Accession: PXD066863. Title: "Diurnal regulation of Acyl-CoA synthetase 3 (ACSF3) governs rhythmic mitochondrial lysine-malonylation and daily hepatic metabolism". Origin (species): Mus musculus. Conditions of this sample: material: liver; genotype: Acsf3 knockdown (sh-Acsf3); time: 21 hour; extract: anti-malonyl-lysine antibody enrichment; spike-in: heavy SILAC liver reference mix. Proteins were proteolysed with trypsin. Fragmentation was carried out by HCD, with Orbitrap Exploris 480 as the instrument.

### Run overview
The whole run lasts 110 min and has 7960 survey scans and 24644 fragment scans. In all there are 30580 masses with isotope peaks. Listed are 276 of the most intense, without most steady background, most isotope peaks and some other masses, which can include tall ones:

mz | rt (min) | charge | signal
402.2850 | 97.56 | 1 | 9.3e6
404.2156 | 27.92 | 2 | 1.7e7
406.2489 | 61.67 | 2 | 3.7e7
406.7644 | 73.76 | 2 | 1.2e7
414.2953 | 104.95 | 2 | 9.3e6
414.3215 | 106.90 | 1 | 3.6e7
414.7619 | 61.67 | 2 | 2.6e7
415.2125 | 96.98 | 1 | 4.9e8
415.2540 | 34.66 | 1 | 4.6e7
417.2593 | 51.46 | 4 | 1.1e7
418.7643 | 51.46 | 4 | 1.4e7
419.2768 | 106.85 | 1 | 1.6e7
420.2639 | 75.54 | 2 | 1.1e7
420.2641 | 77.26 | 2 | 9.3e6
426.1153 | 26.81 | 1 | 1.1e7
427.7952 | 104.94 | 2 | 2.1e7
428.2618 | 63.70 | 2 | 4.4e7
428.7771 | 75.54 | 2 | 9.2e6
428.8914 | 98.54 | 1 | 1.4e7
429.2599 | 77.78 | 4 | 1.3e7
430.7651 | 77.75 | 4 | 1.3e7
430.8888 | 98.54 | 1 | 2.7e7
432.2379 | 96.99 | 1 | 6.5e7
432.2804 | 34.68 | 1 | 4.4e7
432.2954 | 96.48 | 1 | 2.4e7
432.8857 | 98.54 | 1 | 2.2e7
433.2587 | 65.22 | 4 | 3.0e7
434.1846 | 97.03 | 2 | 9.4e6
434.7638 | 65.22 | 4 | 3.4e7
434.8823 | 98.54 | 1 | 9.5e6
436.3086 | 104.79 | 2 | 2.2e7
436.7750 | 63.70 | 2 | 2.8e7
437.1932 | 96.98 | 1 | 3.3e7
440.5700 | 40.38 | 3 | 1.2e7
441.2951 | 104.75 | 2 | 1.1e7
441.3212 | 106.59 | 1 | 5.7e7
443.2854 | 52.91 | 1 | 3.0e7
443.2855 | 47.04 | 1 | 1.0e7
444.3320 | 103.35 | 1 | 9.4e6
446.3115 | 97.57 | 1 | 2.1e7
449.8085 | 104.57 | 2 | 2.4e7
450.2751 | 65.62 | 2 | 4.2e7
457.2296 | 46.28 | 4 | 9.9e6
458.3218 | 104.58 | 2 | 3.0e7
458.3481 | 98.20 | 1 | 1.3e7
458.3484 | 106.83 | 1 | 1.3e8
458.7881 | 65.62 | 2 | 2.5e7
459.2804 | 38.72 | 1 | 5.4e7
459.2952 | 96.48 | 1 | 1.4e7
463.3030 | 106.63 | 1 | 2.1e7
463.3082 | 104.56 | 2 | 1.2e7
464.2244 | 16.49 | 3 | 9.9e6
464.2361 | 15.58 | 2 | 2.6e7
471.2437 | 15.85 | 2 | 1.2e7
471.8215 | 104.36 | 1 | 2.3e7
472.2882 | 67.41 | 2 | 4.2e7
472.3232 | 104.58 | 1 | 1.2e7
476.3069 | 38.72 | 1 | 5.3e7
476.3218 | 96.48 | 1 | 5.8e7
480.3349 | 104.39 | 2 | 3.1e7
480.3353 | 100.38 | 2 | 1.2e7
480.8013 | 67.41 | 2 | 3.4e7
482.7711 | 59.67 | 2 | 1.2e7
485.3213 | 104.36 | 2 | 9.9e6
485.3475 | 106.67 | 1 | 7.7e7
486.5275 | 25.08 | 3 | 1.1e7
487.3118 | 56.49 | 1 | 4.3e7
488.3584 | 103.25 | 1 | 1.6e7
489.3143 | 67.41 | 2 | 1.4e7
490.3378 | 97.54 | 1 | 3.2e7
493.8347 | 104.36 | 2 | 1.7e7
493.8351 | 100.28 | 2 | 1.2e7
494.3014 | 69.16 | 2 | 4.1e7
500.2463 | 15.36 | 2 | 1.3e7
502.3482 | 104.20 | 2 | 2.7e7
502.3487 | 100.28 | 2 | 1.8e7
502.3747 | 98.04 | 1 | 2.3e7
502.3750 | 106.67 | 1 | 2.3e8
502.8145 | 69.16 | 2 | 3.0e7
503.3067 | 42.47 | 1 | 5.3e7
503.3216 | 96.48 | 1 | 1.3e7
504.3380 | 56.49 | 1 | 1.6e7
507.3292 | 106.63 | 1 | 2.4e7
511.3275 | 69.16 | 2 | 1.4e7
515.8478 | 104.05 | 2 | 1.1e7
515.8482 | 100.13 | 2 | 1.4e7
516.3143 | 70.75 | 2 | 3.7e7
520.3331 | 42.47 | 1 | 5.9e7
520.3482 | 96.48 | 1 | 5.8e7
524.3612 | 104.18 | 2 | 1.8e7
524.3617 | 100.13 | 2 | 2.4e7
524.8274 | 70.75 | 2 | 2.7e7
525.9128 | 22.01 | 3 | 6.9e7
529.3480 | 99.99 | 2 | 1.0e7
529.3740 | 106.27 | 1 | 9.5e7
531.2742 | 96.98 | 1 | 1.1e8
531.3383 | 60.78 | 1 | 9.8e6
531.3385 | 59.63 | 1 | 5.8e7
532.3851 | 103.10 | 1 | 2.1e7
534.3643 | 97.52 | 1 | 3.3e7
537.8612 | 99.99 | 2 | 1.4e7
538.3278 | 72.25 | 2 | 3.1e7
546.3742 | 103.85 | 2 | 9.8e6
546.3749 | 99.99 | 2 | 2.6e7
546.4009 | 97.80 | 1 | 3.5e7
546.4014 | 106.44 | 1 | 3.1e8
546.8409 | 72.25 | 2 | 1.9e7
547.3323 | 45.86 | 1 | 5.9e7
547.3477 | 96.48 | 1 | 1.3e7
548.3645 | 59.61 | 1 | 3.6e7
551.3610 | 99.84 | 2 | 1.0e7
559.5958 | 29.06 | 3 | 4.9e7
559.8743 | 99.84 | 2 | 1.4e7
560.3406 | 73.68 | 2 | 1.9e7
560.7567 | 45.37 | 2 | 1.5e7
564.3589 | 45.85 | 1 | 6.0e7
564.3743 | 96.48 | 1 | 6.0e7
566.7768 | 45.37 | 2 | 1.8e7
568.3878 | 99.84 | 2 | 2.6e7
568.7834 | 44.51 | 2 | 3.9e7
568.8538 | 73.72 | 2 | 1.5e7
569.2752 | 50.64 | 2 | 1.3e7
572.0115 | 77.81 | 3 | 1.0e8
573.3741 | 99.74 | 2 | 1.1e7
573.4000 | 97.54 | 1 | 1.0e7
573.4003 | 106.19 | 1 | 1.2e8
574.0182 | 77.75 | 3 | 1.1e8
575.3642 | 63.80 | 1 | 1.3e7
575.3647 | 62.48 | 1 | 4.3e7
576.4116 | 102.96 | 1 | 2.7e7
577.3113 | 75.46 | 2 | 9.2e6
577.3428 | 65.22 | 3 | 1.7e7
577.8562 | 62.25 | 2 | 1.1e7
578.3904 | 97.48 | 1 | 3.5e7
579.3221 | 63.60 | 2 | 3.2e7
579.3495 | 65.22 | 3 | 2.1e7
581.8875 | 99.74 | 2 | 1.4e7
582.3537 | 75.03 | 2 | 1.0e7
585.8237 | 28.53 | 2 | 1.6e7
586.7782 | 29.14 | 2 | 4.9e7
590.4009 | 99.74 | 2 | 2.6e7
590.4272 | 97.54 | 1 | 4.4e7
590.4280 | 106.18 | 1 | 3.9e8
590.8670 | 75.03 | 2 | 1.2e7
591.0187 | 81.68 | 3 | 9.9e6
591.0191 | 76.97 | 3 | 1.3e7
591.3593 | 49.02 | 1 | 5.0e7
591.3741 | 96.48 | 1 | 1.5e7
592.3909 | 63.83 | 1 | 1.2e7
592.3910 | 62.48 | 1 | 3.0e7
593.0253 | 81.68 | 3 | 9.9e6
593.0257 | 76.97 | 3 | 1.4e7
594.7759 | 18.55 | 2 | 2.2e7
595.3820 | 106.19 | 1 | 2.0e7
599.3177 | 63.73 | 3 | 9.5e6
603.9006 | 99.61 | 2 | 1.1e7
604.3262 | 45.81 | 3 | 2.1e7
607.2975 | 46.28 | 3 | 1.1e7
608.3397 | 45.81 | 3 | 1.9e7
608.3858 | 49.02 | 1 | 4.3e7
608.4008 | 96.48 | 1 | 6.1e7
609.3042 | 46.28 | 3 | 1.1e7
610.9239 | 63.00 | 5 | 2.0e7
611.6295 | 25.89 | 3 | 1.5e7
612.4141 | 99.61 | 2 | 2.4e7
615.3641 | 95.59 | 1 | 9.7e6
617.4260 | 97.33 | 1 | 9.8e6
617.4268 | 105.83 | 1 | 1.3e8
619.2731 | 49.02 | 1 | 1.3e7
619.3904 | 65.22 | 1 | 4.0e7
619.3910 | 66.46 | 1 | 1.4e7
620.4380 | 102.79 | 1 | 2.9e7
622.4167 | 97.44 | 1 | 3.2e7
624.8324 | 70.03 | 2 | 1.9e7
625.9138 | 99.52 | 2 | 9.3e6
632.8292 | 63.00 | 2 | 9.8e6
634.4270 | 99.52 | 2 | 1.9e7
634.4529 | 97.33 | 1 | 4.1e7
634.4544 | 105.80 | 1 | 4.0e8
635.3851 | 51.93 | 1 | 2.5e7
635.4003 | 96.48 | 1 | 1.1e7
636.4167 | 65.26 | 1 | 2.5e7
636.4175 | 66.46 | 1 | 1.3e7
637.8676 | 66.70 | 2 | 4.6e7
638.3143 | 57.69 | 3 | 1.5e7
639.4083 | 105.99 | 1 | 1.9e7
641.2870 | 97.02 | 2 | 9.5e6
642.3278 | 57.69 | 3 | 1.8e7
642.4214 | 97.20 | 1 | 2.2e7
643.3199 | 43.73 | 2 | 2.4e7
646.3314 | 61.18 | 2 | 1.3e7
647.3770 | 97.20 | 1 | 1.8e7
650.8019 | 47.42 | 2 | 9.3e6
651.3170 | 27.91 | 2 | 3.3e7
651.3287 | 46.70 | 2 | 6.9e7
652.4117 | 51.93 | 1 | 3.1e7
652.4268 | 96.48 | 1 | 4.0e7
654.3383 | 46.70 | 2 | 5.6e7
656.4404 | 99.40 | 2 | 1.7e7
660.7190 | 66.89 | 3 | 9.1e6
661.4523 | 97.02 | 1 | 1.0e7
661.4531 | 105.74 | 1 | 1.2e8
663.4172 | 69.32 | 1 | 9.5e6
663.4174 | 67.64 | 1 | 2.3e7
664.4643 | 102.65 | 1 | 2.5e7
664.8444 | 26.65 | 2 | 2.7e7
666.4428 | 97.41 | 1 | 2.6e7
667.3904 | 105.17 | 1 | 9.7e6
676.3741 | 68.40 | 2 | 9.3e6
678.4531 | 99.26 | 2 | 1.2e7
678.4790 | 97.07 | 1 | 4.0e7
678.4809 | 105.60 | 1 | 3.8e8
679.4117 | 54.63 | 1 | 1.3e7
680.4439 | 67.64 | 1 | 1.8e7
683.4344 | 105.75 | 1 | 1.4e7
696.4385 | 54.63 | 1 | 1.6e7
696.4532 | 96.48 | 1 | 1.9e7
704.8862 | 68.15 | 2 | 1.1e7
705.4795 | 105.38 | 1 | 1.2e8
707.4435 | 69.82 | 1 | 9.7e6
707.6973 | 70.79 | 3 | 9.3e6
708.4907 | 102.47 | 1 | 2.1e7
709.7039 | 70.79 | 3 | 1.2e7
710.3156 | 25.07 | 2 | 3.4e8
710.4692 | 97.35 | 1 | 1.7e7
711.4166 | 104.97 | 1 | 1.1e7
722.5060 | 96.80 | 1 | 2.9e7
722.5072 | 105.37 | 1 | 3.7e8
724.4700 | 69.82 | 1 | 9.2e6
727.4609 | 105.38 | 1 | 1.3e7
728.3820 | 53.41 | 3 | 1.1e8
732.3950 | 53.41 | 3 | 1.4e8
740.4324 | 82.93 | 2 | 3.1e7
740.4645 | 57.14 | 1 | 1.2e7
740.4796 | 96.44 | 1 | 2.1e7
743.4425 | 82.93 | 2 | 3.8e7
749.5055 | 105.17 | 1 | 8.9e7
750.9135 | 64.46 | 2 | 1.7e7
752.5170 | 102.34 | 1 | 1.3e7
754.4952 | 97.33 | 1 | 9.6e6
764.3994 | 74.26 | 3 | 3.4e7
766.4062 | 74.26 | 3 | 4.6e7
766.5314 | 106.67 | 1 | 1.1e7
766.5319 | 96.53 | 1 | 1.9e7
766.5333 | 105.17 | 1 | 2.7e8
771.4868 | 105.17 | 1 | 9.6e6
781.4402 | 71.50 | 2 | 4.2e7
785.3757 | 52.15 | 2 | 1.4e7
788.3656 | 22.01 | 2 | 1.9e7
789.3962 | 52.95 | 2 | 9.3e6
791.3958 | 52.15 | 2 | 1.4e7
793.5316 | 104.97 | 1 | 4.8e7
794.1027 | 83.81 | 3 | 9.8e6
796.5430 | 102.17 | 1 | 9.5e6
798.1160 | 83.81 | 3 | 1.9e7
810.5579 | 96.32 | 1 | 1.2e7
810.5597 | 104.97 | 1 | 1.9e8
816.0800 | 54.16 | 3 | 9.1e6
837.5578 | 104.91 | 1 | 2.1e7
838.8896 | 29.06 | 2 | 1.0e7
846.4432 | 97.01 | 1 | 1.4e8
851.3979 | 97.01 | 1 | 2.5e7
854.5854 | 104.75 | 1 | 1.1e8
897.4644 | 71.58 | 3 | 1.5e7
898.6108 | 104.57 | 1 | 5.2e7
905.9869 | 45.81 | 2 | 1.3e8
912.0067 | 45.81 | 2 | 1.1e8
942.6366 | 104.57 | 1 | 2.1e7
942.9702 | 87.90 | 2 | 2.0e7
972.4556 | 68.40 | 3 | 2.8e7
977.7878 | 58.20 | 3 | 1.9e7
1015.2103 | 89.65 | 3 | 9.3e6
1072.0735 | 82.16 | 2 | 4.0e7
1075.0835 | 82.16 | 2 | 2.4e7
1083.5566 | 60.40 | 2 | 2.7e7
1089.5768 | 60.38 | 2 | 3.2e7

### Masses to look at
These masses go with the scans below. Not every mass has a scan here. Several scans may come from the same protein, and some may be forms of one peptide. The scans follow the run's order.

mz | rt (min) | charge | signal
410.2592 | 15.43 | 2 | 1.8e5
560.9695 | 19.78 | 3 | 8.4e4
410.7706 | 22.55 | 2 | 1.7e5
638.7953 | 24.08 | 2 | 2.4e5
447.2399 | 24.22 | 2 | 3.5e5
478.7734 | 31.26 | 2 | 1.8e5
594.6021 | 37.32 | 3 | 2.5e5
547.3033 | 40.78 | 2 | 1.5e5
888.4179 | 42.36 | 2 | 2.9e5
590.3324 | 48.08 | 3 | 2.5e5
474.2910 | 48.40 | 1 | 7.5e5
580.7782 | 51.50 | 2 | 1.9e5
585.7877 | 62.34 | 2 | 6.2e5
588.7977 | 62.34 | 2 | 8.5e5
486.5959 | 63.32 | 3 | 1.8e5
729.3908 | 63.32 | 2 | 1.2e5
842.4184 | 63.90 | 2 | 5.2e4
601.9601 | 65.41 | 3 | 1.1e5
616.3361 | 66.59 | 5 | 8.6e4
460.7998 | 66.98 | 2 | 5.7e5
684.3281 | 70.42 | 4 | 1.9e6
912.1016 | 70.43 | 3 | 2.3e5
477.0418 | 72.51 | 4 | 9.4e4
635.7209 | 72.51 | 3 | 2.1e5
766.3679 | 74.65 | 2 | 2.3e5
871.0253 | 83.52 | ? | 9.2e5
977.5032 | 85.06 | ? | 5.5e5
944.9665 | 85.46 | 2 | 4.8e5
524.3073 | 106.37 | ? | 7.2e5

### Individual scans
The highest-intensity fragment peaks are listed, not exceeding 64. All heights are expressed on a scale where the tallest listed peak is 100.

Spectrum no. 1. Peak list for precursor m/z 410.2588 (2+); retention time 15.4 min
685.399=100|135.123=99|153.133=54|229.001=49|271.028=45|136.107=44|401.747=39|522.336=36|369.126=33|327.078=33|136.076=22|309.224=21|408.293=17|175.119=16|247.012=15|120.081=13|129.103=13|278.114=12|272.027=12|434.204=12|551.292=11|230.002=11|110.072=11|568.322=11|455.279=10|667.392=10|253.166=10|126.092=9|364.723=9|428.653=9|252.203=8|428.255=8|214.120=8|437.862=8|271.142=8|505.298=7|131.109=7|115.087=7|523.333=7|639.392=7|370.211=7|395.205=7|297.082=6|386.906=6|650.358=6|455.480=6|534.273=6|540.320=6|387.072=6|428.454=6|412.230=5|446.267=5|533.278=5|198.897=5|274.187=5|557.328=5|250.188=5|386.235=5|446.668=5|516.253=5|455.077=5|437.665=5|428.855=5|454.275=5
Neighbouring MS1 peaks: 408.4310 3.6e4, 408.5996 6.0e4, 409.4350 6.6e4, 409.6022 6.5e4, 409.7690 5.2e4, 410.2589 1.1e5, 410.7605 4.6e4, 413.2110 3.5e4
Call: K(+6.02)YNVGVK(+6.02) (firm)
From: Isocitrate dehydrogenase [NADP] cytoplasmic (Idh1, O88844)
Marked peaks: y1-H2O at 135.12; immonium Y at 136.08; y1-NH3 at 136.11; y1 at 153.13; internal NV at 214.12; y2 at 252.20; internal NVG at 271.14; internal YN at 278.11; y3 at 309.22; internal NVGV at 370.21; b3-NH3 at 395.21; p-NH3^2 at 401.75; y4 at 408.29; b3 at 412.23; internal YNVG at 434.20; y5 at 522.34; b5-NH3 at 551.29; b5 at 568.32; a6 at 639.39; b6-NH3 at 650.36; b6 at 667.39; y6 at 685.40

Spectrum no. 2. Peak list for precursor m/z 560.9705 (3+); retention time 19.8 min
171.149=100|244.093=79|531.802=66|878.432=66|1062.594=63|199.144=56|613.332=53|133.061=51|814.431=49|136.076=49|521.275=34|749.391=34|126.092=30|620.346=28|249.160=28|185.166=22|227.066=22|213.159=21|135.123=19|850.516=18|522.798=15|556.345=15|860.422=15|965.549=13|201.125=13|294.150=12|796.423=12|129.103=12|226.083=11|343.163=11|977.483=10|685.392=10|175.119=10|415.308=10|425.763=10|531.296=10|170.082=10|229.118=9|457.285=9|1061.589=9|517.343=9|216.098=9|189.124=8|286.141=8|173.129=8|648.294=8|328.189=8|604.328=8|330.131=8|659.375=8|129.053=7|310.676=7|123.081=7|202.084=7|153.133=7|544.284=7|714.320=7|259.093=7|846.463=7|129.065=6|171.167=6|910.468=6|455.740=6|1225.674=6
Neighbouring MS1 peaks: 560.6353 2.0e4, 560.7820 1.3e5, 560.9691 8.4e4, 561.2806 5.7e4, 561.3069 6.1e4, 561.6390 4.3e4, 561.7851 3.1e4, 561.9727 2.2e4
Call: DQVIYPDGK(+6.02)EDQK(+6.02)K(+6.02) (firm)
From: ATP-binding cassette sub-family D member 3 (Abcd3, P55096)
Marked peaks: y1-H2O at 135.12; immonium Y at 136.08; y1 at 153.13; a2 at 216.10; b2-H2O at 226.08; b2-NH3 at 227.07; b2 at 244.09; b3 at 343.16; y3 at 415.31; y7^2 at 425.76; y9-H2O^2 at 522.80; y9^2 at 531.80; y10-H2O^2 at 604.33; y10^2 at 613.33; internal PDGK(+6.02)ED at 648.29; y5 at 659.38; y7 at 850.52; y8 at 965.55; y9 at 1062.59; y10 at 1225.67

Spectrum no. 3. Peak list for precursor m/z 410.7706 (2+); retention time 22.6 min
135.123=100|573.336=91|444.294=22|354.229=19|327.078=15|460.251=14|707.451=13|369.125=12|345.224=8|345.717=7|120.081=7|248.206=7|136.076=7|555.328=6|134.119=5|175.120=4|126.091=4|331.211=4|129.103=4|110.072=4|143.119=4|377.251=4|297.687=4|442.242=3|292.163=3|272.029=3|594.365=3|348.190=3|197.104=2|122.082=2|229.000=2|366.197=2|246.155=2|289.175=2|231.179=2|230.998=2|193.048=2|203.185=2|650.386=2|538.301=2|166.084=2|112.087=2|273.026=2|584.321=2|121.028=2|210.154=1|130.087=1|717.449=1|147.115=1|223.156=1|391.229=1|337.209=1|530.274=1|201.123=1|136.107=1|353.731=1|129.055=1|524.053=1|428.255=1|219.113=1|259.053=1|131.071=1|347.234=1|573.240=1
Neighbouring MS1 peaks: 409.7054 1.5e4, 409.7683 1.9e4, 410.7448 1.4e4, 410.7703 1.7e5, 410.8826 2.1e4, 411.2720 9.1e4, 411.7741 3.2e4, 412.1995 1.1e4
Call: IK(+6.02)EPPPK(+6.02) (tentative); alternatively K(+6.02)IEPPPK(+6.02) (speculative); alternatively K(+6.02)LEPPPK(+6.02) (speculative)
Marked peaks, assuming the first: y1-H2O at 135.12; y1-NH3 at 136.11; b2-NH3 at 231.18; b2 at 248.21; y6-H2O^2 at 345.22; y6-NH3^2 at 345.72; y3 at 347.23; y6^2 at 354.23; b3 at 377.25; y4 at 444.29; y5-H2O at 555.33; y5 at 573.34; y6 at 707.45

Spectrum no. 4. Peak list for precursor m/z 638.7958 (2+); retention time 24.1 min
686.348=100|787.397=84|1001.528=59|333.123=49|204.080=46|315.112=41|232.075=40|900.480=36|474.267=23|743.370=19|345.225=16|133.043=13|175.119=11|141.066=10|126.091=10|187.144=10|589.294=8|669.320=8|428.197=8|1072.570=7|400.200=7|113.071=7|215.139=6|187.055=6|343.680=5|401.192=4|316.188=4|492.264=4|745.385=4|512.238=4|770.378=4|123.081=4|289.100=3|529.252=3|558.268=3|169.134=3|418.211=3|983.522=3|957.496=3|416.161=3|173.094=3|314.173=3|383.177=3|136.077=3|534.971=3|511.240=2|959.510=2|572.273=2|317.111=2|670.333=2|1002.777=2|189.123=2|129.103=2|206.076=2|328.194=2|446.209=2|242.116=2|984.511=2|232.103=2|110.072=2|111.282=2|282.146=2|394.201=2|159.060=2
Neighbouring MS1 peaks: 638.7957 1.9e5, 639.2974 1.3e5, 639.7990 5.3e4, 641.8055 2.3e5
Call: C(+57.02)ATITPDEK(+86.00)R (good)
From: Isocitrate dehydrogenase [NADP] cytoplasmic (Idh1, O88844)
Marked peaks: a1 at 133.04; y1 at 175.12; a2 at 204.08; b2 at 232.08; b3-H2O at 315.11; internal TIT at 316.19; b3 at 333.12; a4 at 418.21; b4-H2O at 428.20; b4 at 446.21; b5-H2O at 529.25

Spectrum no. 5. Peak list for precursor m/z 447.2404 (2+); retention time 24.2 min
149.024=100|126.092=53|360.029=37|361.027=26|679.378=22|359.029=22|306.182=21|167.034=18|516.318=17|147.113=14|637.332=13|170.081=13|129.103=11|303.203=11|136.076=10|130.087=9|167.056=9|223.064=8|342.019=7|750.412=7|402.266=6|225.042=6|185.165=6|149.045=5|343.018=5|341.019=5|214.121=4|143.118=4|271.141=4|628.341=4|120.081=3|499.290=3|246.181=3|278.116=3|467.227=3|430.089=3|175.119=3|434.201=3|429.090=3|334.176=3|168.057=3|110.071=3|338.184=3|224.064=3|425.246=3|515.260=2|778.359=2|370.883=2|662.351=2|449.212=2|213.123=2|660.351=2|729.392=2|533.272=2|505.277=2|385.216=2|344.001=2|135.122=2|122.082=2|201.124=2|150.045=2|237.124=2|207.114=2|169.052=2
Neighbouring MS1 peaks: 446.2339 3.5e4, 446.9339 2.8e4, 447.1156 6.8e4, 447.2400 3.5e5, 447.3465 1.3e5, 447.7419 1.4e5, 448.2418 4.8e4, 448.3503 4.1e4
Call: K(+86.00)YNVGVK (firm)
From: Isocitrate dehydrogenase [NADP] cytoplasmic (Idh1, O88844)
Marked peaks: y1-H2O at 129.10; y1-NH3 at 130.09; immonium Y at 136.08; y1 at 147.11; y2 at 246.18; y3 at 303.20; y5-NH3 at 499.29; y5 at 516.32; y6-NH3 at 662.35; y6 at 679.38

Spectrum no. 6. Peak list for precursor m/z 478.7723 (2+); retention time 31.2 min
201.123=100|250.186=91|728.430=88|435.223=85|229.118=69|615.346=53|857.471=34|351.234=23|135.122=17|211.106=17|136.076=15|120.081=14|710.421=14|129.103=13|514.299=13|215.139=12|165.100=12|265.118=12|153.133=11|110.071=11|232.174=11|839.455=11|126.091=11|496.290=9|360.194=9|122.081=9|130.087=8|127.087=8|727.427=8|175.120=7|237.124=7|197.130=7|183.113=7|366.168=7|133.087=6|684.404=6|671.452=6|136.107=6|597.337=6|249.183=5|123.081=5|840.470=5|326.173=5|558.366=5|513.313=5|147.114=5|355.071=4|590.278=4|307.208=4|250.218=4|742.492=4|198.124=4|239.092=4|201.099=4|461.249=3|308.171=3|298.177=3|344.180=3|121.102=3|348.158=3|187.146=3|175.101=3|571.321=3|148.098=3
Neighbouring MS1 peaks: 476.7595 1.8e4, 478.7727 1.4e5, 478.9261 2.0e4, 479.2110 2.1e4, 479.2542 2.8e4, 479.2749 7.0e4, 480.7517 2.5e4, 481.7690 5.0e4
Call: VEITYTPK(+6.02) (firm)
From: Isocitrate dehydrogenase [NADP] cytoplasmic (Idh1, O88844)
Marked peaks: y1-H2O at 135.12; immonium Y at 136.08; y1-NH3 at 136.11; y1 at 153.13; internal IT-CO at 187.15; internal IT-H2O at 197.13; a2 at 201.12; b2-H2O at 211.11; internal IT at 215.14; b2 at 229.12; y2-H2O at 232.17; internal TY-CO at 237.12; y2 at 250.19; internal TY at 265.12; internal EIT-H2O at 326.17; internal EIT at 344.18; internal TYT-H2O at 348.16; y3 at 351.23; internal TYT at 366.17; y4-H2O at 496.29; y4 at 514.30; y5-H2O at 597.34; y5 at 615.35; y6-H2O at 710.42; y6 at 728.43; y7-H2O at 839.46; y7 at 857.47

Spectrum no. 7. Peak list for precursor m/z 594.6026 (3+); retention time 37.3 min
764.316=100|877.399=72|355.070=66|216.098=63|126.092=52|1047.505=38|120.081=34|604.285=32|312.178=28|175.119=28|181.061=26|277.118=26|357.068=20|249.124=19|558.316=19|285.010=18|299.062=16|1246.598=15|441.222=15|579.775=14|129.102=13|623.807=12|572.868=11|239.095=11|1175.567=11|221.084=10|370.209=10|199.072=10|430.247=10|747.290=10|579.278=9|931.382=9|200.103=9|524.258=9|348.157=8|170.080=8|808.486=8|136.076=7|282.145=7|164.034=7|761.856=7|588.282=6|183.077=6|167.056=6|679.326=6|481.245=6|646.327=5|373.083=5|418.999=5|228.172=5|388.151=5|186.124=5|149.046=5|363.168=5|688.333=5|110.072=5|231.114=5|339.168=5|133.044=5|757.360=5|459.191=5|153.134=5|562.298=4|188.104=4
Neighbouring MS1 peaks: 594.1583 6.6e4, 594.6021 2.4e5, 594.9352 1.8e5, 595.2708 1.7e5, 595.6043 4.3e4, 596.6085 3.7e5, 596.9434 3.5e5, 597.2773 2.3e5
Call: SQFEAQK(+86.00)IC(+57.02)YEHR (firm)
From: Isocitrate dehydrogenase [NADP] cytoplasmic (Idh1, O88844)
Marked peaks: immonium H at 110.07; immonium F at 120.08; immonium C(cam) at 133.04; immonium Y at 136.08; y1 at 175.12; a2 at 188.10; b2-NH3 at 199.07; internal AQ at 200.10; b2 at 216.10; internal FE-CO at 249.12; internal FE at 277.12; y2 at 312.18; internal FEA at 348.16; b3 at 363.17; y3 at 441.22; y4 at 604.29; y5-NH3 at 747.29; y5 at 764.32; y6 at 877.40

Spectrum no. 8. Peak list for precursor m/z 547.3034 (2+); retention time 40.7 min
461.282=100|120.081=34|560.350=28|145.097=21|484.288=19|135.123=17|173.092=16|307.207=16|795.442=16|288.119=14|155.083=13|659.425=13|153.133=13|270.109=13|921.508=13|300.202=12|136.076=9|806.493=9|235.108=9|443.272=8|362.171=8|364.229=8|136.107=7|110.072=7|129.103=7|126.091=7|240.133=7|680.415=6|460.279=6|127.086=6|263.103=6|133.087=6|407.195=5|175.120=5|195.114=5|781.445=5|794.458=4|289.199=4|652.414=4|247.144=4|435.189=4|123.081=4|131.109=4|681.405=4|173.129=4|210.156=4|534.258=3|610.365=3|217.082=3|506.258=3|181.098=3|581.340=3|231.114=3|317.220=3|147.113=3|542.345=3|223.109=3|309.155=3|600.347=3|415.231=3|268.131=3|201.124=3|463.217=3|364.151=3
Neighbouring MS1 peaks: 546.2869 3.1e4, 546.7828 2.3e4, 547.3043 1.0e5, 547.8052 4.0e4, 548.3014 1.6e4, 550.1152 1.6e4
Call: ATDFVVPGPGK(+6.02) (firm)
From: Isocitrate dehydrogenase [NADP] cytoplasmic (Idh1, O88844)
Marked peaks: immonium F at 120.08; y1-H2O at 135.12; y1-NH3 at 136.11; a2 at 145.10; y1 at 153.13; b2-H2O at 155.08; b2 at 173.09; y2 at 210.16; internal TD at 217.08; internal DF-CO at 235.11; internal FV at 247.14; internal DF at 263.10; b3-H2O at 270.11; b3 at 288.12; y3-H2O at 289.20; y3 at 307.21; internal PGPG at 309.16; internal DFV at 362.17; internal TDF at 364.15; y4 at 364.23; a4 at 407.20; b4 at 435.19; y5 at 461.28; internal TDFV at 463.22; b5 at 534.26; y6 at 560.35; y7 at 659.43; y8 at 806.49; y9 at 921.51

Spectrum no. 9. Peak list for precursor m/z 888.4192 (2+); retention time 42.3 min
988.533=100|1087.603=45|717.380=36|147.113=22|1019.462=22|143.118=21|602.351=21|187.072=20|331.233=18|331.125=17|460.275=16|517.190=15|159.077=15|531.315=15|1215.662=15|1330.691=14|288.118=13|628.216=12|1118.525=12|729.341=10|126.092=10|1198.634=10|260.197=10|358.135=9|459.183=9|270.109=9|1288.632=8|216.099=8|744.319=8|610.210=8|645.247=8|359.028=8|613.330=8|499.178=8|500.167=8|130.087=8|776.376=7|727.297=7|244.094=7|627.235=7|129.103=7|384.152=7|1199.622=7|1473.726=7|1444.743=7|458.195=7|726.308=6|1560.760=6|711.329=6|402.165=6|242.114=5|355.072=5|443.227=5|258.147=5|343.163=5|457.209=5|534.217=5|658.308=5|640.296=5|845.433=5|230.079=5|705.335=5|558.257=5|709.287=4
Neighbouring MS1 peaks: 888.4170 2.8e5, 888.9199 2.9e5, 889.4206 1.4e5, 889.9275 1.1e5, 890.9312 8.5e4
Call: DATNDQVTK(+86.00)DAAEAIK (firm)
From: Isocitrate dehydrogenase [NADP] cytoplasmic (Idh1, O88844)
Marked peaks: y1-H2O at 129.10; y1-NH3 at 130.09; y1 at 147.11; a2 at 159.08; b2 at 187.07; y2 at 260.20; b3-H2O at 270.11; b3 at 288.12; internal TND at 331.13; y3 at 331.23; internal DQV at 343.16; internal NDQ at 358.14; b4-H2O at 384.15; b4 at 402.17; internal NDQV at 457.21; internal TNDQ at 459.18; y4 at 460.28; b5-H2O at 499.18; b5-NH3 at 500.17; b5 at 517.19; y5 at 531.32; y6 at 602.35; b6-H2O at 627.24; b6-NH3 at 628.22; b6 at 645.25; y7 at 717.38; b7-H2O at 726.31; b7-NH3 at 727.30; b7 at 744.32

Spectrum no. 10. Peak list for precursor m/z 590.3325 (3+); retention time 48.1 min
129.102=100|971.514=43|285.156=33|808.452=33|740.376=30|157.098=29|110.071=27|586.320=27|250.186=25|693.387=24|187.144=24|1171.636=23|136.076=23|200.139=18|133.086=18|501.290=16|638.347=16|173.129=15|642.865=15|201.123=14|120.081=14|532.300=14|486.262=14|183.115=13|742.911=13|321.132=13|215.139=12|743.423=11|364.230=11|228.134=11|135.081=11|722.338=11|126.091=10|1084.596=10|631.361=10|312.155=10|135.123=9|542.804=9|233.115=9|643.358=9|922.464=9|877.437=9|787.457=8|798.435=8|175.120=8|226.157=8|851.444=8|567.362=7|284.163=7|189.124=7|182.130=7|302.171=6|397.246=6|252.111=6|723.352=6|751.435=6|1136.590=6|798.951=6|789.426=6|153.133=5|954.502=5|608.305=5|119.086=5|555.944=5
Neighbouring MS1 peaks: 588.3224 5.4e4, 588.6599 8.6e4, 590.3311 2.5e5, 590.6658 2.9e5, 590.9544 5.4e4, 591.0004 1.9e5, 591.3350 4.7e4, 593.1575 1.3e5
Call: GVQVTLSIYGLHHNPK(+6.02) (firm)
From: Cytochrome P450 4A10 (Cyp4a10, O88833)
Marked peaks: immonium H at 110.07; a2 at 129.10; y1-H2O at 135.12; immonium Y at 136.08; y1 at 153.13; b2 at 157.10; internal VT-CO at 173.13; internal VT-H2O at 183.12; internal TL-CO at 187.14; internal VQ-CO at 200.14; internal VT at 201.12; internal TL at 215.14; internal VQ at 228.13; y2 at 250.19; internal HN at 252.11; internal TLS-H2O at 284.16; b3 at 285.16; internal TLS at 302.17; y3 at 364.23; y8^2 at 486.26; y4 at 501.29; y9^2 at 542.80; y10^2 at 586.32; y5 at 638.35; y11^2 at 642.87; y12^2 at 693.39; y6 at 751.44; y14-NH3^2 at 798.44; y7 at 808.45; y8 at 971.51; y9 at 1084.60; y10 at 1171.64

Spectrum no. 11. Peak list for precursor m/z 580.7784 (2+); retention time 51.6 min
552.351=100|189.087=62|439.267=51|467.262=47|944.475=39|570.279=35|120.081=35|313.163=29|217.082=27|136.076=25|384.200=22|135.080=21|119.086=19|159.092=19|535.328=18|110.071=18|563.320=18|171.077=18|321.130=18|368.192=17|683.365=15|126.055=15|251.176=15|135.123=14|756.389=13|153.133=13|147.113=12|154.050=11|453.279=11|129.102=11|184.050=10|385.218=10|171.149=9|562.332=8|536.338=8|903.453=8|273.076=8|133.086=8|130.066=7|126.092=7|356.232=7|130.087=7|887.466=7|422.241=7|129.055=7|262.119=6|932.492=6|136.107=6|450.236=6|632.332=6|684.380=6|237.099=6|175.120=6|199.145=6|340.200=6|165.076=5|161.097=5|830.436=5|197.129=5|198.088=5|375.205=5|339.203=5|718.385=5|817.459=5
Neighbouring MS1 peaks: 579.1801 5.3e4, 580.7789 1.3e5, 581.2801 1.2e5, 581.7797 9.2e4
Call: SEGGFIWAC(+57.02)K(+6.02) (firm)
From: Isocitrate dehydrogenase [NADP] cytoplasmic (Idh1, O88844)
Marked peaks: immonium F at 120.08; y1-H2O at 135.12; y1-NH3 at 136.11; y1 at 153.13; immonium W at 159.09; a2 at 189.09; b2 at 217.08; internal GGF at 262.12; y2 at 313.16; internal GGFI at 375.21; y3 at 384.20; y4 at 570.28; y5 at 683.37; y6 at 830.44; y8 at 944.48

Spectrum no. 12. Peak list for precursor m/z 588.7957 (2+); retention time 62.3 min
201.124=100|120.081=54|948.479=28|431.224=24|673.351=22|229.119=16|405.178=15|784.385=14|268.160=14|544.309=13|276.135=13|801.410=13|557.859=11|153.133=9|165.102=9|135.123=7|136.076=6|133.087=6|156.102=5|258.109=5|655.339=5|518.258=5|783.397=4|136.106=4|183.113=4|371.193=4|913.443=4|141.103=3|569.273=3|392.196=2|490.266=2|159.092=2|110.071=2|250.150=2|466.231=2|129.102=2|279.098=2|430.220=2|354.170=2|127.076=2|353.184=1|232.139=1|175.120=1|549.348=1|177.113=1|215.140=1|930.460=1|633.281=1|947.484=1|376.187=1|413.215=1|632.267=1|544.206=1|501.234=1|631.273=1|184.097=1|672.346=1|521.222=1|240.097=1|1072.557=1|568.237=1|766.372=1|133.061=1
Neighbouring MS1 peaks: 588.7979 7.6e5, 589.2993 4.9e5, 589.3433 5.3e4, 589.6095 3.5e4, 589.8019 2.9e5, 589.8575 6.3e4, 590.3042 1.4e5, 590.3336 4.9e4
Call: DIFQEIYDK(+6.02) (firm)
From: Isocitrate dehydrogenase [NADP] cytoplasmic (Idh1, O88844)
Marked peaks: immonium F at 120.08; y1-H2O at 135.12; immonium Y at 136.08; y1-NH3 at 136.11; y1 at 153.13; a2 at 201.12; b2 at 229.12; internal QE-H2O at 240.10; y2-H2O at 250.15; internal QE at 258.11; y2 at 268.16; internal FQ at 276.14; internal YD at 279.10; internal QEI-H2O at 353.18; internal QEI at 371.19; b3 at 376.19; internal FQE at 405.18; y3-H2O at 413.22; y3 at 431.22; y7-NH3^2 at 466.23; internal IFQE at 518.26; internal EIYD at 521.22; y4 at 544.31; y5-H2O at 655.34; y5 at 673.35; y6-H2O at 783.40; y6-NH3 at 784.39; y6 at 801.41; y7-H2O at 930.46; y7 at 948.48

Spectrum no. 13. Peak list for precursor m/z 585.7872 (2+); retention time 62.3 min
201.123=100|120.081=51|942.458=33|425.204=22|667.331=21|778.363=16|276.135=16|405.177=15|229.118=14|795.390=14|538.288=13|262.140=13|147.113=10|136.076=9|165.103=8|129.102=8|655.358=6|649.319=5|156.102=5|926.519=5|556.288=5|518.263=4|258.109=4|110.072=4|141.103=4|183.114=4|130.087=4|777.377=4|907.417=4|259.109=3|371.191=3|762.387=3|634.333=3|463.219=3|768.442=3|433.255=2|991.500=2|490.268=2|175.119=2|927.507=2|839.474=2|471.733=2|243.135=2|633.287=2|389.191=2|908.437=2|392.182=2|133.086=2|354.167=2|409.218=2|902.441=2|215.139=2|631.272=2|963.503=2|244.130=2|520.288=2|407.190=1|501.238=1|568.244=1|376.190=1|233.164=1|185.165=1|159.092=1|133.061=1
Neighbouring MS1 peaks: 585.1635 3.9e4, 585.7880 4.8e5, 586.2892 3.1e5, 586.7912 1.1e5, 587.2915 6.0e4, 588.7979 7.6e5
Against scan 12, this peptide measures about 6.02 Da lighter. Recurring here: scan 12's b2 and b3. Shifted by that mass: that scan's y1 to 147.11, y2 to 262.14, y3 to 425.20, y4 to 538.29, y5 to 667.33.
Call: DIFQEIYDK (firm)
From: Isocitrate dehydrogenase [NADP] cytoplasmic (Idh1, O88844)
Marked peaks: immonium F at 120.08; y1-H2O at 129.10; y1-NH3 at 130.09; immonium Y at 136.08; y1 at 147.11; a2 at 201.12; internal EI-CO at 215.14; b2 at 229.12; internal EI at 243.14; y2-H2O at 244.13; internal QE at 258.11; y2 at 262.14; internal FQ at 276.14; internal QEI at 371.19; b3 at 376.19; y6-H2O^2 at 389.19; internal IYD at 392.18; internal FQE at 405.18; y3-H2O at 407.19; y3 at 425.20; y7-NH3^2 at 463.22; y7^2 at 471.73; internal IFQE at 518.26; y4 at 538.29; b5 at 633.29; y5-H2O at 649.32; y5 at 667.33; y6-H2O at 777.38; y6-NH3 at 778.36; y6 at 795.39; y7 at 942.46

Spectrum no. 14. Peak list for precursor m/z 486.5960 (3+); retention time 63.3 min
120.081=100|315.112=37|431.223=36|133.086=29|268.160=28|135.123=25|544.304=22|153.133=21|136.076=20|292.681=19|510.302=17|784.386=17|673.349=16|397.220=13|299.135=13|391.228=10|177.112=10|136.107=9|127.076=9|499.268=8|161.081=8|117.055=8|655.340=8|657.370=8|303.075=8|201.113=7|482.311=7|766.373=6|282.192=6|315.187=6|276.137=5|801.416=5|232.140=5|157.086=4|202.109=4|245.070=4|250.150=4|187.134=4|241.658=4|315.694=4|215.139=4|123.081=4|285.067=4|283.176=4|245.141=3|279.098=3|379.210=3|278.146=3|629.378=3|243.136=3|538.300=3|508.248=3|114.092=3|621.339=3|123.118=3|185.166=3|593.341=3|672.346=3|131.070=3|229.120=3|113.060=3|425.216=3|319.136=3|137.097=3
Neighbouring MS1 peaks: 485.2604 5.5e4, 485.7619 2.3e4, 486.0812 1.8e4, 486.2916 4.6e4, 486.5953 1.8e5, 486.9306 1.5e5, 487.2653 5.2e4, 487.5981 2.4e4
Against scan 12, this peptide measures about 281.19 Da heavier. The peaks in common include scan 12's y1, y2, y3, y4, y5 and y6. Moved by the same mass: scan 12's b2 to 510.30 (b4 here), b3 to 657.37 (b5 here).
Call: FK(+6.02)DIFQEIYDK(+6.02) (firm)
From: Isocitrate dehydrogenase [NADP] cytoplasmic (Idh1, O88844)
Marked peaks: immonium F at 120.08; b2-NH3^2 at 133.09; y1-H2O at 135.12; immonium Y at 136.08; y1-NH3 at 136.11; y1 at 153.13; internal EI-CO at 215.14; internal DI at 229.12; internal EI at 243.14; y2-H2O at 250.15; y2 at 268.16; internal YD at 279.10; b2 at 282.19; b3-H2O at 379.21; b3 at 397.22; y3 at 431.22; b4 at 510.30; y4 at 544.30; a5 at 629.38; y5-H2O at 655.34; b5 at 657.37; y5 at 673.35; y6-NH3 at 784.39; y6 at 801.42

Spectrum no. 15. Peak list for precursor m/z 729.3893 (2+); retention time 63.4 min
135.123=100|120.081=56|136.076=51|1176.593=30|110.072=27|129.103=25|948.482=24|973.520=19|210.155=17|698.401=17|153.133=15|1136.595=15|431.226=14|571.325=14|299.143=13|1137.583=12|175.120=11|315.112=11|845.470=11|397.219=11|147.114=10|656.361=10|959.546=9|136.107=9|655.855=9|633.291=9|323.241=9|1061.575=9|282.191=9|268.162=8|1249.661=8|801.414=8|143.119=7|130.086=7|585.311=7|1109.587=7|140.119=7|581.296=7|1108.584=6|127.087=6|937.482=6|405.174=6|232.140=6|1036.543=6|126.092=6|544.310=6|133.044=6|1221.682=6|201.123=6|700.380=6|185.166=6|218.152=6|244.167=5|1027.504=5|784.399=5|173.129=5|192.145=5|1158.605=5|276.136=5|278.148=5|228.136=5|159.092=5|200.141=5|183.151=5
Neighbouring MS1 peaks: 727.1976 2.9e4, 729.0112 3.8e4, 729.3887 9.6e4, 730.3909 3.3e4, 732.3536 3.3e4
The same neutral mass as scan 14, in a different charge state and at about the same time. Recurring here: that scan's b2, b3, y1, y2, y3, y4 and y6.
Call: FK(+6.02)DIFQEIYDK(+6.02) (firm)
From: Isocitrate dehydrogenase [NADP] cytoplasmic (Idh1, O88844)
Marked peaks: immonium F at 120.08; y1-H2O at 135.12; immonium Y at 136.08; y1-NH3 at 136.11; y1 at 153.13; y2 at 268.16; b2 at 282.19; b3 at 397.22; y3 at 431.23; y4 at 544.31; y10^2 at 655.86; y10^2+i at 656.36; y6 at 801.41; y7 at 948.48; y8 at 1061.58; y9 at 1176.59

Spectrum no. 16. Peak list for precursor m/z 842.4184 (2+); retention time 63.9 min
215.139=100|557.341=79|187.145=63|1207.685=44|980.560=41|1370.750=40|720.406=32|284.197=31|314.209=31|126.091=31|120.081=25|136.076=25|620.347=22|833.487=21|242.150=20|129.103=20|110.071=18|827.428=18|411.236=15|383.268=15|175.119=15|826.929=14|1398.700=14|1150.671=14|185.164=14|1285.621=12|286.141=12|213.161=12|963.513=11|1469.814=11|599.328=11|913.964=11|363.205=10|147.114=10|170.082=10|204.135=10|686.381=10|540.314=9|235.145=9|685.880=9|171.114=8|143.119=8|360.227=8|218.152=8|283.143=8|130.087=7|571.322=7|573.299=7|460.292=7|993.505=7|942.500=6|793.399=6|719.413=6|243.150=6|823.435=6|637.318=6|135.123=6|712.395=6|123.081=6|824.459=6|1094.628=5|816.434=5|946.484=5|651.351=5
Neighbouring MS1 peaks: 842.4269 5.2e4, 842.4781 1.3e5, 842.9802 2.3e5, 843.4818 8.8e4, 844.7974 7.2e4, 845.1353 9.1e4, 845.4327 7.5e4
Call: AK(+86.00)LDNNTELSFFAK (good)
From: Isocitrate dehydrogenase [NADP] cytoplasmic (Idh1, O88844)
Marked peaks: immonium F at 120.08; y1-H2O at 129.10; y1-NH3 at 130.09; y1 at 147.11; y2 at 218.15; b2 at 286.14; y5 at 599.33; y7-H2O at 823.44; y8 at 942.50; y11 at 1285.62; y12 at 1398.70

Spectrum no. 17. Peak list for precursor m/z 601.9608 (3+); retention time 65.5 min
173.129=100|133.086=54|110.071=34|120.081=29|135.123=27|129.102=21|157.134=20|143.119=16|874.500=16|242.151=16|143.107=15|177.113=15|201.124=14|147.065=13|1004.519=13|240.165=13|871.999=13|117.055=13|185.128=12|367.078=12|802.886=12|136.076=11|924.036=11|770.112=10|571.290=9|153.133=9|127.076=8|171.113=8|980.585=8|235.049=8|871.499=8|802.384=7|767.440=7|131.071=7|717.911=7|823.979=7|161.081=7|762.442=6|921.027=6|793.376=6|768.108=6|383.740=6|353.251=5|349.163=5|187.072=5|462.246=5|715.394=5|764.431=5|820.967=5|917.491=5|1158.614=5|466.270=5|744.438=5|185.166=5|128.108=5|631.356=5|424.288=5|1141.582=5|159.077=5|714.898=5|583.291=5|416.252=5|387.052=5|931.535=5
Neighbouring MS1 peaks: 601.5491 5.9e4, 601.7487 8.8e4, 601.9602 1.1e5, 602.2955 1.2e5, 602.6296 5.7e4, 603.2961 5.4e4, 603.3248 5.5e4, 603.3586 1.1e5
Call: SIEDFAHSSFQMALSK(+6.02) (firm)
From: Isocitrate dehydrogenase [NADP] cytoplasmic (Idh1, O88844)
Marked peaks: immonium H at 110.07; immonium F at 120.08; y1-H2O at 135.12; y1 at 153.13; a2 at 173.13; b2 at 201.12; y2 at 240.17; y3 at 353.25; y4 at 424.29; y10^2 at 571.29; y14-H2O^2 at 793.38; y14^2 at 802.38; y14^2+i at 802.89; y8 at 917.49; y9 at 1004.52; y10 at 1141.58

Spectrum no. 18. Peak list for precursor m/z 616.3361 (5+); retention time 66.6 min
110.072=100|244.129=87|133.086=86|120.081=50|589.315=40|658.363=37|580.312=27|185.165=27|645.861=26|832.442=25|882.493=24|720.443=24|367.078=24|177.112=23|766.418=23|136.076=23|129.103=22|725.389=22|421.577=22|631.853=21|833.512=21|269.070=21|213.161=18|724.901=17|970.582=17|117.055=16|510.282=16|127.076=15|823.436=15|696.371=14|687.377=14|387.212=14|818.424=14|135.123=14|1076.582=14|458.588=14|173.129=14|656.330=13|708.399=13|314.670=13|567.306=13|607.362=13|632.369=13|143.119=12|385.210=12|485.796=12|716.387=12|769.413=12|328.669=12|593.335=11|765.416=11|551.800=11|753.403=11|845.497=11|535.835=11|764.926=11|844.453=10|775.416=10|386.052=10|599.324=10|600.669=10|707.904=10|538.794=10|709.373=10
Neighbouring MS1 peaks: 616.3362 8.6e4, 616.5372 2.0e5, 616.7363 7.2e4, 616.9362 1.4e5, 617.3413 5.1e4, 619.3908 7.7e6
Call: FRGGTHLLHTGLTGTNVMDVHLLILHPQ (firm)
From: Glycerate kinase (Glyctk, Q8QZY2)
Marked peaks: immonium H at 110.07; immonium F at 120.08; y2 at 244.13; b6^2 at 328.67; b7^2 at 385.21; y8^2 at 485.80; b9^2 at 510.28; b10-H2O^2 at 551.80; b11-H2O^2 at 580.31; b11^2 at 589.32; y5 at 607.36; b12^2 at 645.86; b6 at 656.33; y11^2 at 658.36; b13-H2O^2 at 687.38; b13^2 at 696.37; y12^2 at 707.90; b14-NH3^2 at 716.39; y6 at 720.44; b14^2 at 724.90; y13^2 at 764.93; b15-H2O^2 at 766.42; b7 at 769.41; b15^2 at 775.42; b16-H2O^2 at 823.44; b16^2 at 832.44; y7 at 833.51; b8 at 882.49; y8 at 970.58

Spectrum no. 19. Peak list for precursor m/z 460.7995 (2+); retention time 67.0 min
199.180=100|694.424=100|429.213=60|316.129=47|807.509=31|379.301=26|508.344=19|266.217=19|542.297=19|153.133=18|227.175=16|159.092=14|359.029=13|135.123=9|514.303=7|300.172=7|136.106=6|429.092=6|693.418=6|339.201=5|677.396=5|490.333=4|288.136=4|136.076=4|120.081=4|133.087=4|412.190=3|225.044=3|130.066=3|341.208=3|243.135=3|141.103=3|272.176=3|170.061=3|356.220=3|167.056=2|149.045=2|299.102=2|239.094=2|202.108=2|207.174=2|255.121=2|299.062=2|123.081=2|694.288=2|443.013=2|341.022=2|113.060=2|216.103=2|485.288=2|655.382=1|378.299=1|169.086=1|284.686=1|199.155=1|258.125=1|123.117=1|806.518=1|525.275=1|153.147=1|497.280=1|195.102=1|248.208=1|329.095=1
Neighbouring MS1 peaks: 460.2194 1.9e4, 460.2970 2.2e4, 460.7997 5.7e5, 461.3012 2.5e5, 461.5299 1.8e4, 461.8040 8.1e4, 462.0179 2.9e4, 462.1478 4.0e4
Call: IIWELIK(+6.02) (fair); alternatively LIWEILK(+6.02) (speculative)
These differ only by I and L, which have the same mass.
From: Isocitrate dehydrogenase [NADP] cytoplasmic (Idh1, O88844) (or a close relative)
Marked peaks, assuming the first: y1-H2O at 135.12; y1-NH3 at 136.11; y1 at 153.13; immonium W at 159.09; a2 at 199.18; b2 at 227.18; internal EL at 243.14; y2-H2O at 248.21; y2 at 266.22; internal IW-CO at 272.18; internal WE-CO at 288.14; internal IW at 300.17; internal WE at 316.13; y5-NH3^2 at 339.20; internal ELI at 356.22; y3 at 379.30; internal IWE at 429.21; y4-H2O at 490.33; y4 at 508.34; a4 at 514.30; b4 at 542.30; b5 at 655.38; y5-NH3 at 677.40; y5 at 694.42; y6 at 807.51

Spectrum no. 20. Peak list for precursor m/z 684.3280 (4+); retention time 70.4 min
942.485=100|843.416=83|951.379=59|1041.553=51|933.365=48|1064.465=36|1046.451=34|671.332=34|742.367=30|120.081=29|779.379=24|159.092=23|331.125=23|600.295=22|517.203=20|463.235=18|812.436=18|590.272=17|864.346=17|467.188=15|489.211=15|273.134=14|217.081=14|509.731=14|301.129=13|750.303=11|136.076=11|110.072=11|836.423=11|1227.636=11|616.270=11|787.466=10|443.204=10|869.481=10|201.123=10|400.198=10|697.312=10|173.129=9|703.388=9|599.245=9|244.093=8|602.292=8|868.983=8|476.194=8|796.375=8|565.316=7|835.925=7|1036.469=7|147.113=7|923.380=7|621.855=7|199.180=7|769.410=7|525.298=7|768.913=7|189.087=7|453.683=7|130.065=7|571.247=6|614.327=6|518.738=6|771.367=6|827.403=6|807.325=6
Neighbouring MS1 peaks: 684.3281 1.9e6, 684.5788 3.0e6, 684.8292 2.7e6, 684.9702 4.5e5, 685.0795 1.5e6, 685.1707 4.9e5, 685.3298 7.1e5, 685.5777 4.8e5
Call: TGFHFC(+57.02)GGSLISENWVVTAAHC(+57.02)GVK (firm)
From: Chymotrypsinogen B (Ctrb1, Q9CR35)
Marked peaks: immonium H at 110.07; immonium F at 120.08; y1 at 147.11; immonium W at 159.09; internal SL-CO at 173.13; internal SE-CO at 189.09; internal SL at 201.12; internal SE at 217.08; internal EN at 244.09; internal NW-CO at 273.13; internal NW at 301.13; internal SEN at 331.13; internal NWV at 400.20; b4 at 443.20; y4 at 463.24; b9-H2O^2 at 467.19; b9^2 at 476.19; internal SENW at 517.20; b5 at 590.27; y5 at 600.30; y6 at 671.33; b13^2 at 697.31; y7 at 742.37; b6 at 750.30; y14^2 at 779.38; b7 at 807.33; y15-NH3^2 at 827.40; y15^2 at 835.93; y15^2+i at 836.42; y8 at 843.42; b8 at 864.35; a9 at 923.38; b9-H2O at 933.37; y9 at 942.49; b9 at 951.38; a10 at 1036.47; y10 at 1041.55; b10-H2O at 1046.45; b10 at 1064.47; y11 at 1227.64

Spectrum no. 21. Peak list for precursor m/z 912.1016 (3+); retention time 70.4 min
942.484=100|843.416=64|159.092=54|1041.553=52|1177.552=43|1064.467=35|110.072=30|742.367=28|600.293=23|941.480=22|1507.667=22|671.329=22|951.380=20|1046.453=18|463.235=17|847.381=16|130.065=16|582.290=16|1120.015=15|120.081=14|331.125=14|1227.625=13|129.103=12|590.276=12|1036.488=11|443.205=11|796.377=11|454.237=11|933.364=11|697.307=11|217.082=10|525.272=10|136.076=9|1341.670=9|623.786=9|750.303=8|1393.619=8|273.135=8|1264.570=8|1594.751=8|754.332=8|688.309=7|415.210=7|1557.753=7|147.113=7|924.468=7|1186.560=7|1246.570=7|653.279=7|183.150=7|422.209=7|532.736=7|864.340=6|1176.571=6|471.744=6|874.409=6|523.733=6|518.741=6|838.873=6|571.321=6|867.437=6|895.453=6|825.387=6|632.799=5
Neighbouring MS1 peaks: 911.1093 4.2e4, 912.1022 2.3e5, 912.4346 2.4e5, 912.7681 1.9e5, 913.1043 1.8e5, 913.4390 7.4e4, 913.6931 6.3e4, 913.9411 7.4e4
The same neutral mass as scan 20, at another charge and at about the same time. Recurring here: scan 20's y4, y5, y6, y7, y8, y9, y10 and y11.
Call: TGFHFC(+57.02)GGSLISENWVVTAAHC(+57.02)GVK (firm)
From: Chymotrypsinogen B (Ctrb1, Q9CR35)
Marked peaks: immonium H at 110.07; immonium F at 120.08; y1-H2O at 129.10; y1 at 147.11; immonium W at 159.09; internal SE at 217.08; internal SEN at 331.13; a4 at 415.21; y8^2 at 422.21; b4 at 443.21; y4 at 463.24; y9^2 at 471.74; b10-H2O^2 at 523.73; b10^2 at 532.74; b5 at 590.28; y5 at 600.29; b12-H2O^2 at 623.79; b12^2 at 632.80; y6 at 671.33; b13-H2O^2 at 688.31; b13^2 at 697.31; y7 at 742.37; b6 at 750.30; b14^2 at 754.33; b15-NH3^2 at 838.87; y8 at 843.42; b15^2 at 847.38; b8 at 864.34; y9-H2O at 924.47; b9-H2O at 933.36; y9 at 942.48; b9 at 951.38; y10 at 1041.55; b10-H2O at 1046.45; b10 at 1064.47; b11 at 1177.55; y11 at 1227.63; b12-H2O at 1246.57; b12 at 1264.57; y12 at 1341.67; b13 at 1393.62; b14 at 1507.67; y14 at 1557.75

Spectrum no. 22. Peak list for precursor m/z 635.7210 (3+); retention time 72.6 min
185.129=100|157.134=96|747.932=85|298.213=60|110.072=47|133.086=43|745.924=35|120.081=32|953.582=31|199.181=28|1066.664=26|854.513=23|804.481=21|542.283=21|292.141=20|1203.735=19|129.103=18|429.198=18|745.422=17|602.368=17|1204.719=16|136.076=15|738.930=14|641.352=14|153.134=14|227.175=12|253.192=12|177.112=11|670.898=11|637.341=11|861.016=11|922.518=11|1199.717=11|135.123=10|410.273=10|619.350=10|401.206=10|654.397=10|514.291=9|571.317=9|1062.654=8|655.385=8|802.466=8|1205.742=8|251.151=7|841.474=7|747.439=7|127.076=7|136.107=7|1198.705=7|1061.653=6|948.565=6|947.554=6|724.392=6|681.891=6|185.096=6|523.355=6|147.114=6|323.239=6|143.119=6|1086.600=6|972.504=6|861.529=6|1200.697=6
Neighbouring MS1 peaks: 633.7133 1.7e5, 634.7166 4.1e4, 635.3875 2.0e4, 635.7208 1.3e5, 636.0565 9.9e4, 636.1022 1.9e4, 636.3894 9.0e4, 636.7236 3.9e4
Call: ALLLPGHHLVTVMLSGIK(+6.02) (firm)
From: Staphylococcal nuclease domain-containing protein 1 (Snd1, Q78PY7)
Marked peaks: immonium H at 110.07; y1-H2O at 135.12; y1-NH3 at 136.11; y1 at 153.13; a2 at 157.13; b2 at 185.13; internal LL-CO at 199.18; internal LL at 227.18; internal HL at 251.15; internal PGH at 292.14; b3 at 298.21; y3 at 323.24; y4 at 410.27; internal PGHH at 429.20; y5 at 523.36; internal PGHHL at 542.28; y11^2 at 602.37; internal PGHHLV at 641.35; y6 at 654.40; y12^2 at 670.90; y14-H2O^2 at 738.93; y14^2 at 747.93; y15^2 at 804.48; y8 at 854.51; y16^2 at 861.02; y9 at 953.58; y10 at 1066.66; y11 at 1203.74

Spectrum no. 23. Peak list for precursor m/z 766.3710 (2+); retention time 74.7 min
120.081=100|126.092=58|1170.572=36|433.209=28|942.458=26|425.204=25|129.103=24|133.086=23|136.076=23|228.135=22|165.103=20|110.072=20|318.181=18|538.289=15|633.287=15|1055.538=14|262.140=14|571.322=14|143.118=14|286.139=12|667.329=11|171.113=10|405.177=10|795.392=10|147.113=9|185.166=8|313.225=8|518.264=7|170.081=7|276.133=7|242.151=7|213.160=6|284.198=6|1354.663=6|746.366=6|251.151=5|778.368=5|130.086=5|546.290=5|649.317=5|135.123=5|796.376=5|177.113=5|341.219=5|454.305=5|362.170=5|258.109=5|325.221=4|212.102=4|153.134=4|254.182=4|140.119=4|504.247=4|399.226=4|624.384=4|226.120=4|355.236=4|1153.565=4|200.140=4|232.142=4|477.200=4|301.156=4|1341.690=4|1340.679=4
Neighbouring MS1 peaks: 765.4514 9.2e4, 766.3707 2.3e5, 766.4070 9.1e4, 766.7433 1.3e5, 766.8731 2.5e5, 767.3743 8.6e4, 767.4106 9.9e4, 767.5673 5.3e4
Relative to scan 13, this peptide measures about 361.17 Da heavier. Recurring here: that scan's y1, y2, y3, y4, y5, y6 and y7.
Call: FK(+86.00)DIFQEIYDK (firm)
From: Isocitrate dehydrogenase [NADP] cytoplasmic (Idh1, O88844)
Marked peaks: immonium F at 120.08; y1-H2O at 129.10; y1-NH3 at 130.09; immonium Y at 136.08; y1 at 147.11; internal QE at 258.11; y2 at 262.14; internal FQ at 276.13; b2 at 362.17; internal FQE at 405.18; y3 at 425.20; b6^2 at 433.21; b3 at 477.20; internal DIFQ at 504.25; internal IFQE at 518.26; y4 at 538.29; y5-H2O at 649.32; y5 at 667.33; y6-NH3 at 778.37; y6 at 795.39; y7 at 942.46; y8 at 1055.54; y9 at 1170.57

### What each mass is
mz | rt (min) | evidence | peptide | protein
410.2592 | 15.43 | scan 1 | K(+6.02)YNVGVK(+6.02) | Idh1
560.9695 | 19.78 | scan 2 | DQVIYPDGK(+6.02)EDQK(+6.02)K(+6.02) | Abcd3
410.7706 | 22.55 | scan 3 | IK(+6.02)EPPPK(+6.02) (only a guess) | -
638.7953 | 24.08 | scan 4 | C(+57.02)ATITPDEK(+86.00)R | Idh1
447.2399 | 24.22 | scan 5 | K(+86.00)YNVGVK | Idh1
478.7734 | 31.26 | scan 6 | VEITYTPK(+6.02) | Idh1
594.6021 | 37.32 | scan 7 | SQFEAQK(+86.00)IC(+57.02)YEHR | Idh1
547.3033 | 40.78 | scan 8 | ATDFVVPGPGK(+6.02) | Idh1
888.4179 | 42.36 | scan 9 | DATNDQVTK(+86.00)DAAEAIK | Idh1
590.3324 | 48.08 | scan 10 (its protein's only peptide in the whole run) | GVQVTLSIYGLHHNPK(+6.02) | Cyp4a10 (rests on one peptide)
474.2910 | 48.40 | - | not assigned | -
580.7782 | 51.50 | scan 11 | SEGGFIWAC(+57.02)K(+6.02) | Idh1
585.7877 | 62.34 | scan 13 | DIFQEIYDK | Idh1
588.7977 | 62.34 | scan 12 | DIFQEIYDK(+6.02) | Idh1
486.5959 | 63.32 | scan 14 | FK(+6.02)DIFQEIYDK(+6.02) | Idh1
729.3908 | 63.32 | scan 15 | FK(+6.02)DIFQEIYDK(+6.02) | Idh1
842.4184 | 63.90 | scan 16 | AK(+86.00)LDNNTELSFFAK | Idh1
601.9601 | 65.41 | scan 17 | SIEDFAHSSFQMALSK(+6.02) | Idh1
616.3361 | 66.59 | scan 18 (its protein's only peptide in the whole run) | FRGGTHLLHTGLTGTNVMDVHLLILHPQ | Glyctk (rests on one peptide)
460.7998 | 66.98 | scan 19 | IIWELIK(+6.02) (I or L uncertain) | Idh1 (or a close relative)
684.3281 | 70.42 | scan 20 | TGFHFC(+57.02)GGSLISENWVVTAAHC(+57.02)GVK | Ctrb1
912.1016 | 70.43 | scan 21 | TGFHFC(+57.02)GGSLISENWVVTAAHC(+57.02)GVK | Ctrb1
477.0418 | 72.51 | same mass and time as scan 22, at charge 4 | ALLLPGHHLVTVMLSGIK(+6.02) | Snd1
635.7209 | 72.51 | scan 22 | ALLLPGHHLVTVMLSGIK(+6.02) | Snd1
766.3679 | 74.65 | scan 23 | FK(+86.00)DIFQEIYDK | Idh1
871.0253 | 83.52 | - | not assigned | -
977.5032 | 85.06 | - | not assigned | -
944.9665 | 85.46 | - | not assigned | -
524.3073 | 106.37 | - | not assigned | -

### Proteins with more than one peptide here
- Scans 1, 4, 5, 6, 7, 8, 9, 11, 12, 13, 14, 15, 16, 17, 19 and 23: 12 peptides of Isocitrate dehydrogenase [NADP] cytoplasmic (Idh1, O88844). These scans cover residues 21-27, 50-82, 141-159, 188-203, 223-233, 237-249, 261-270 and 344-357 of its 414 residues. 1 of the peptides could also come from a close relative.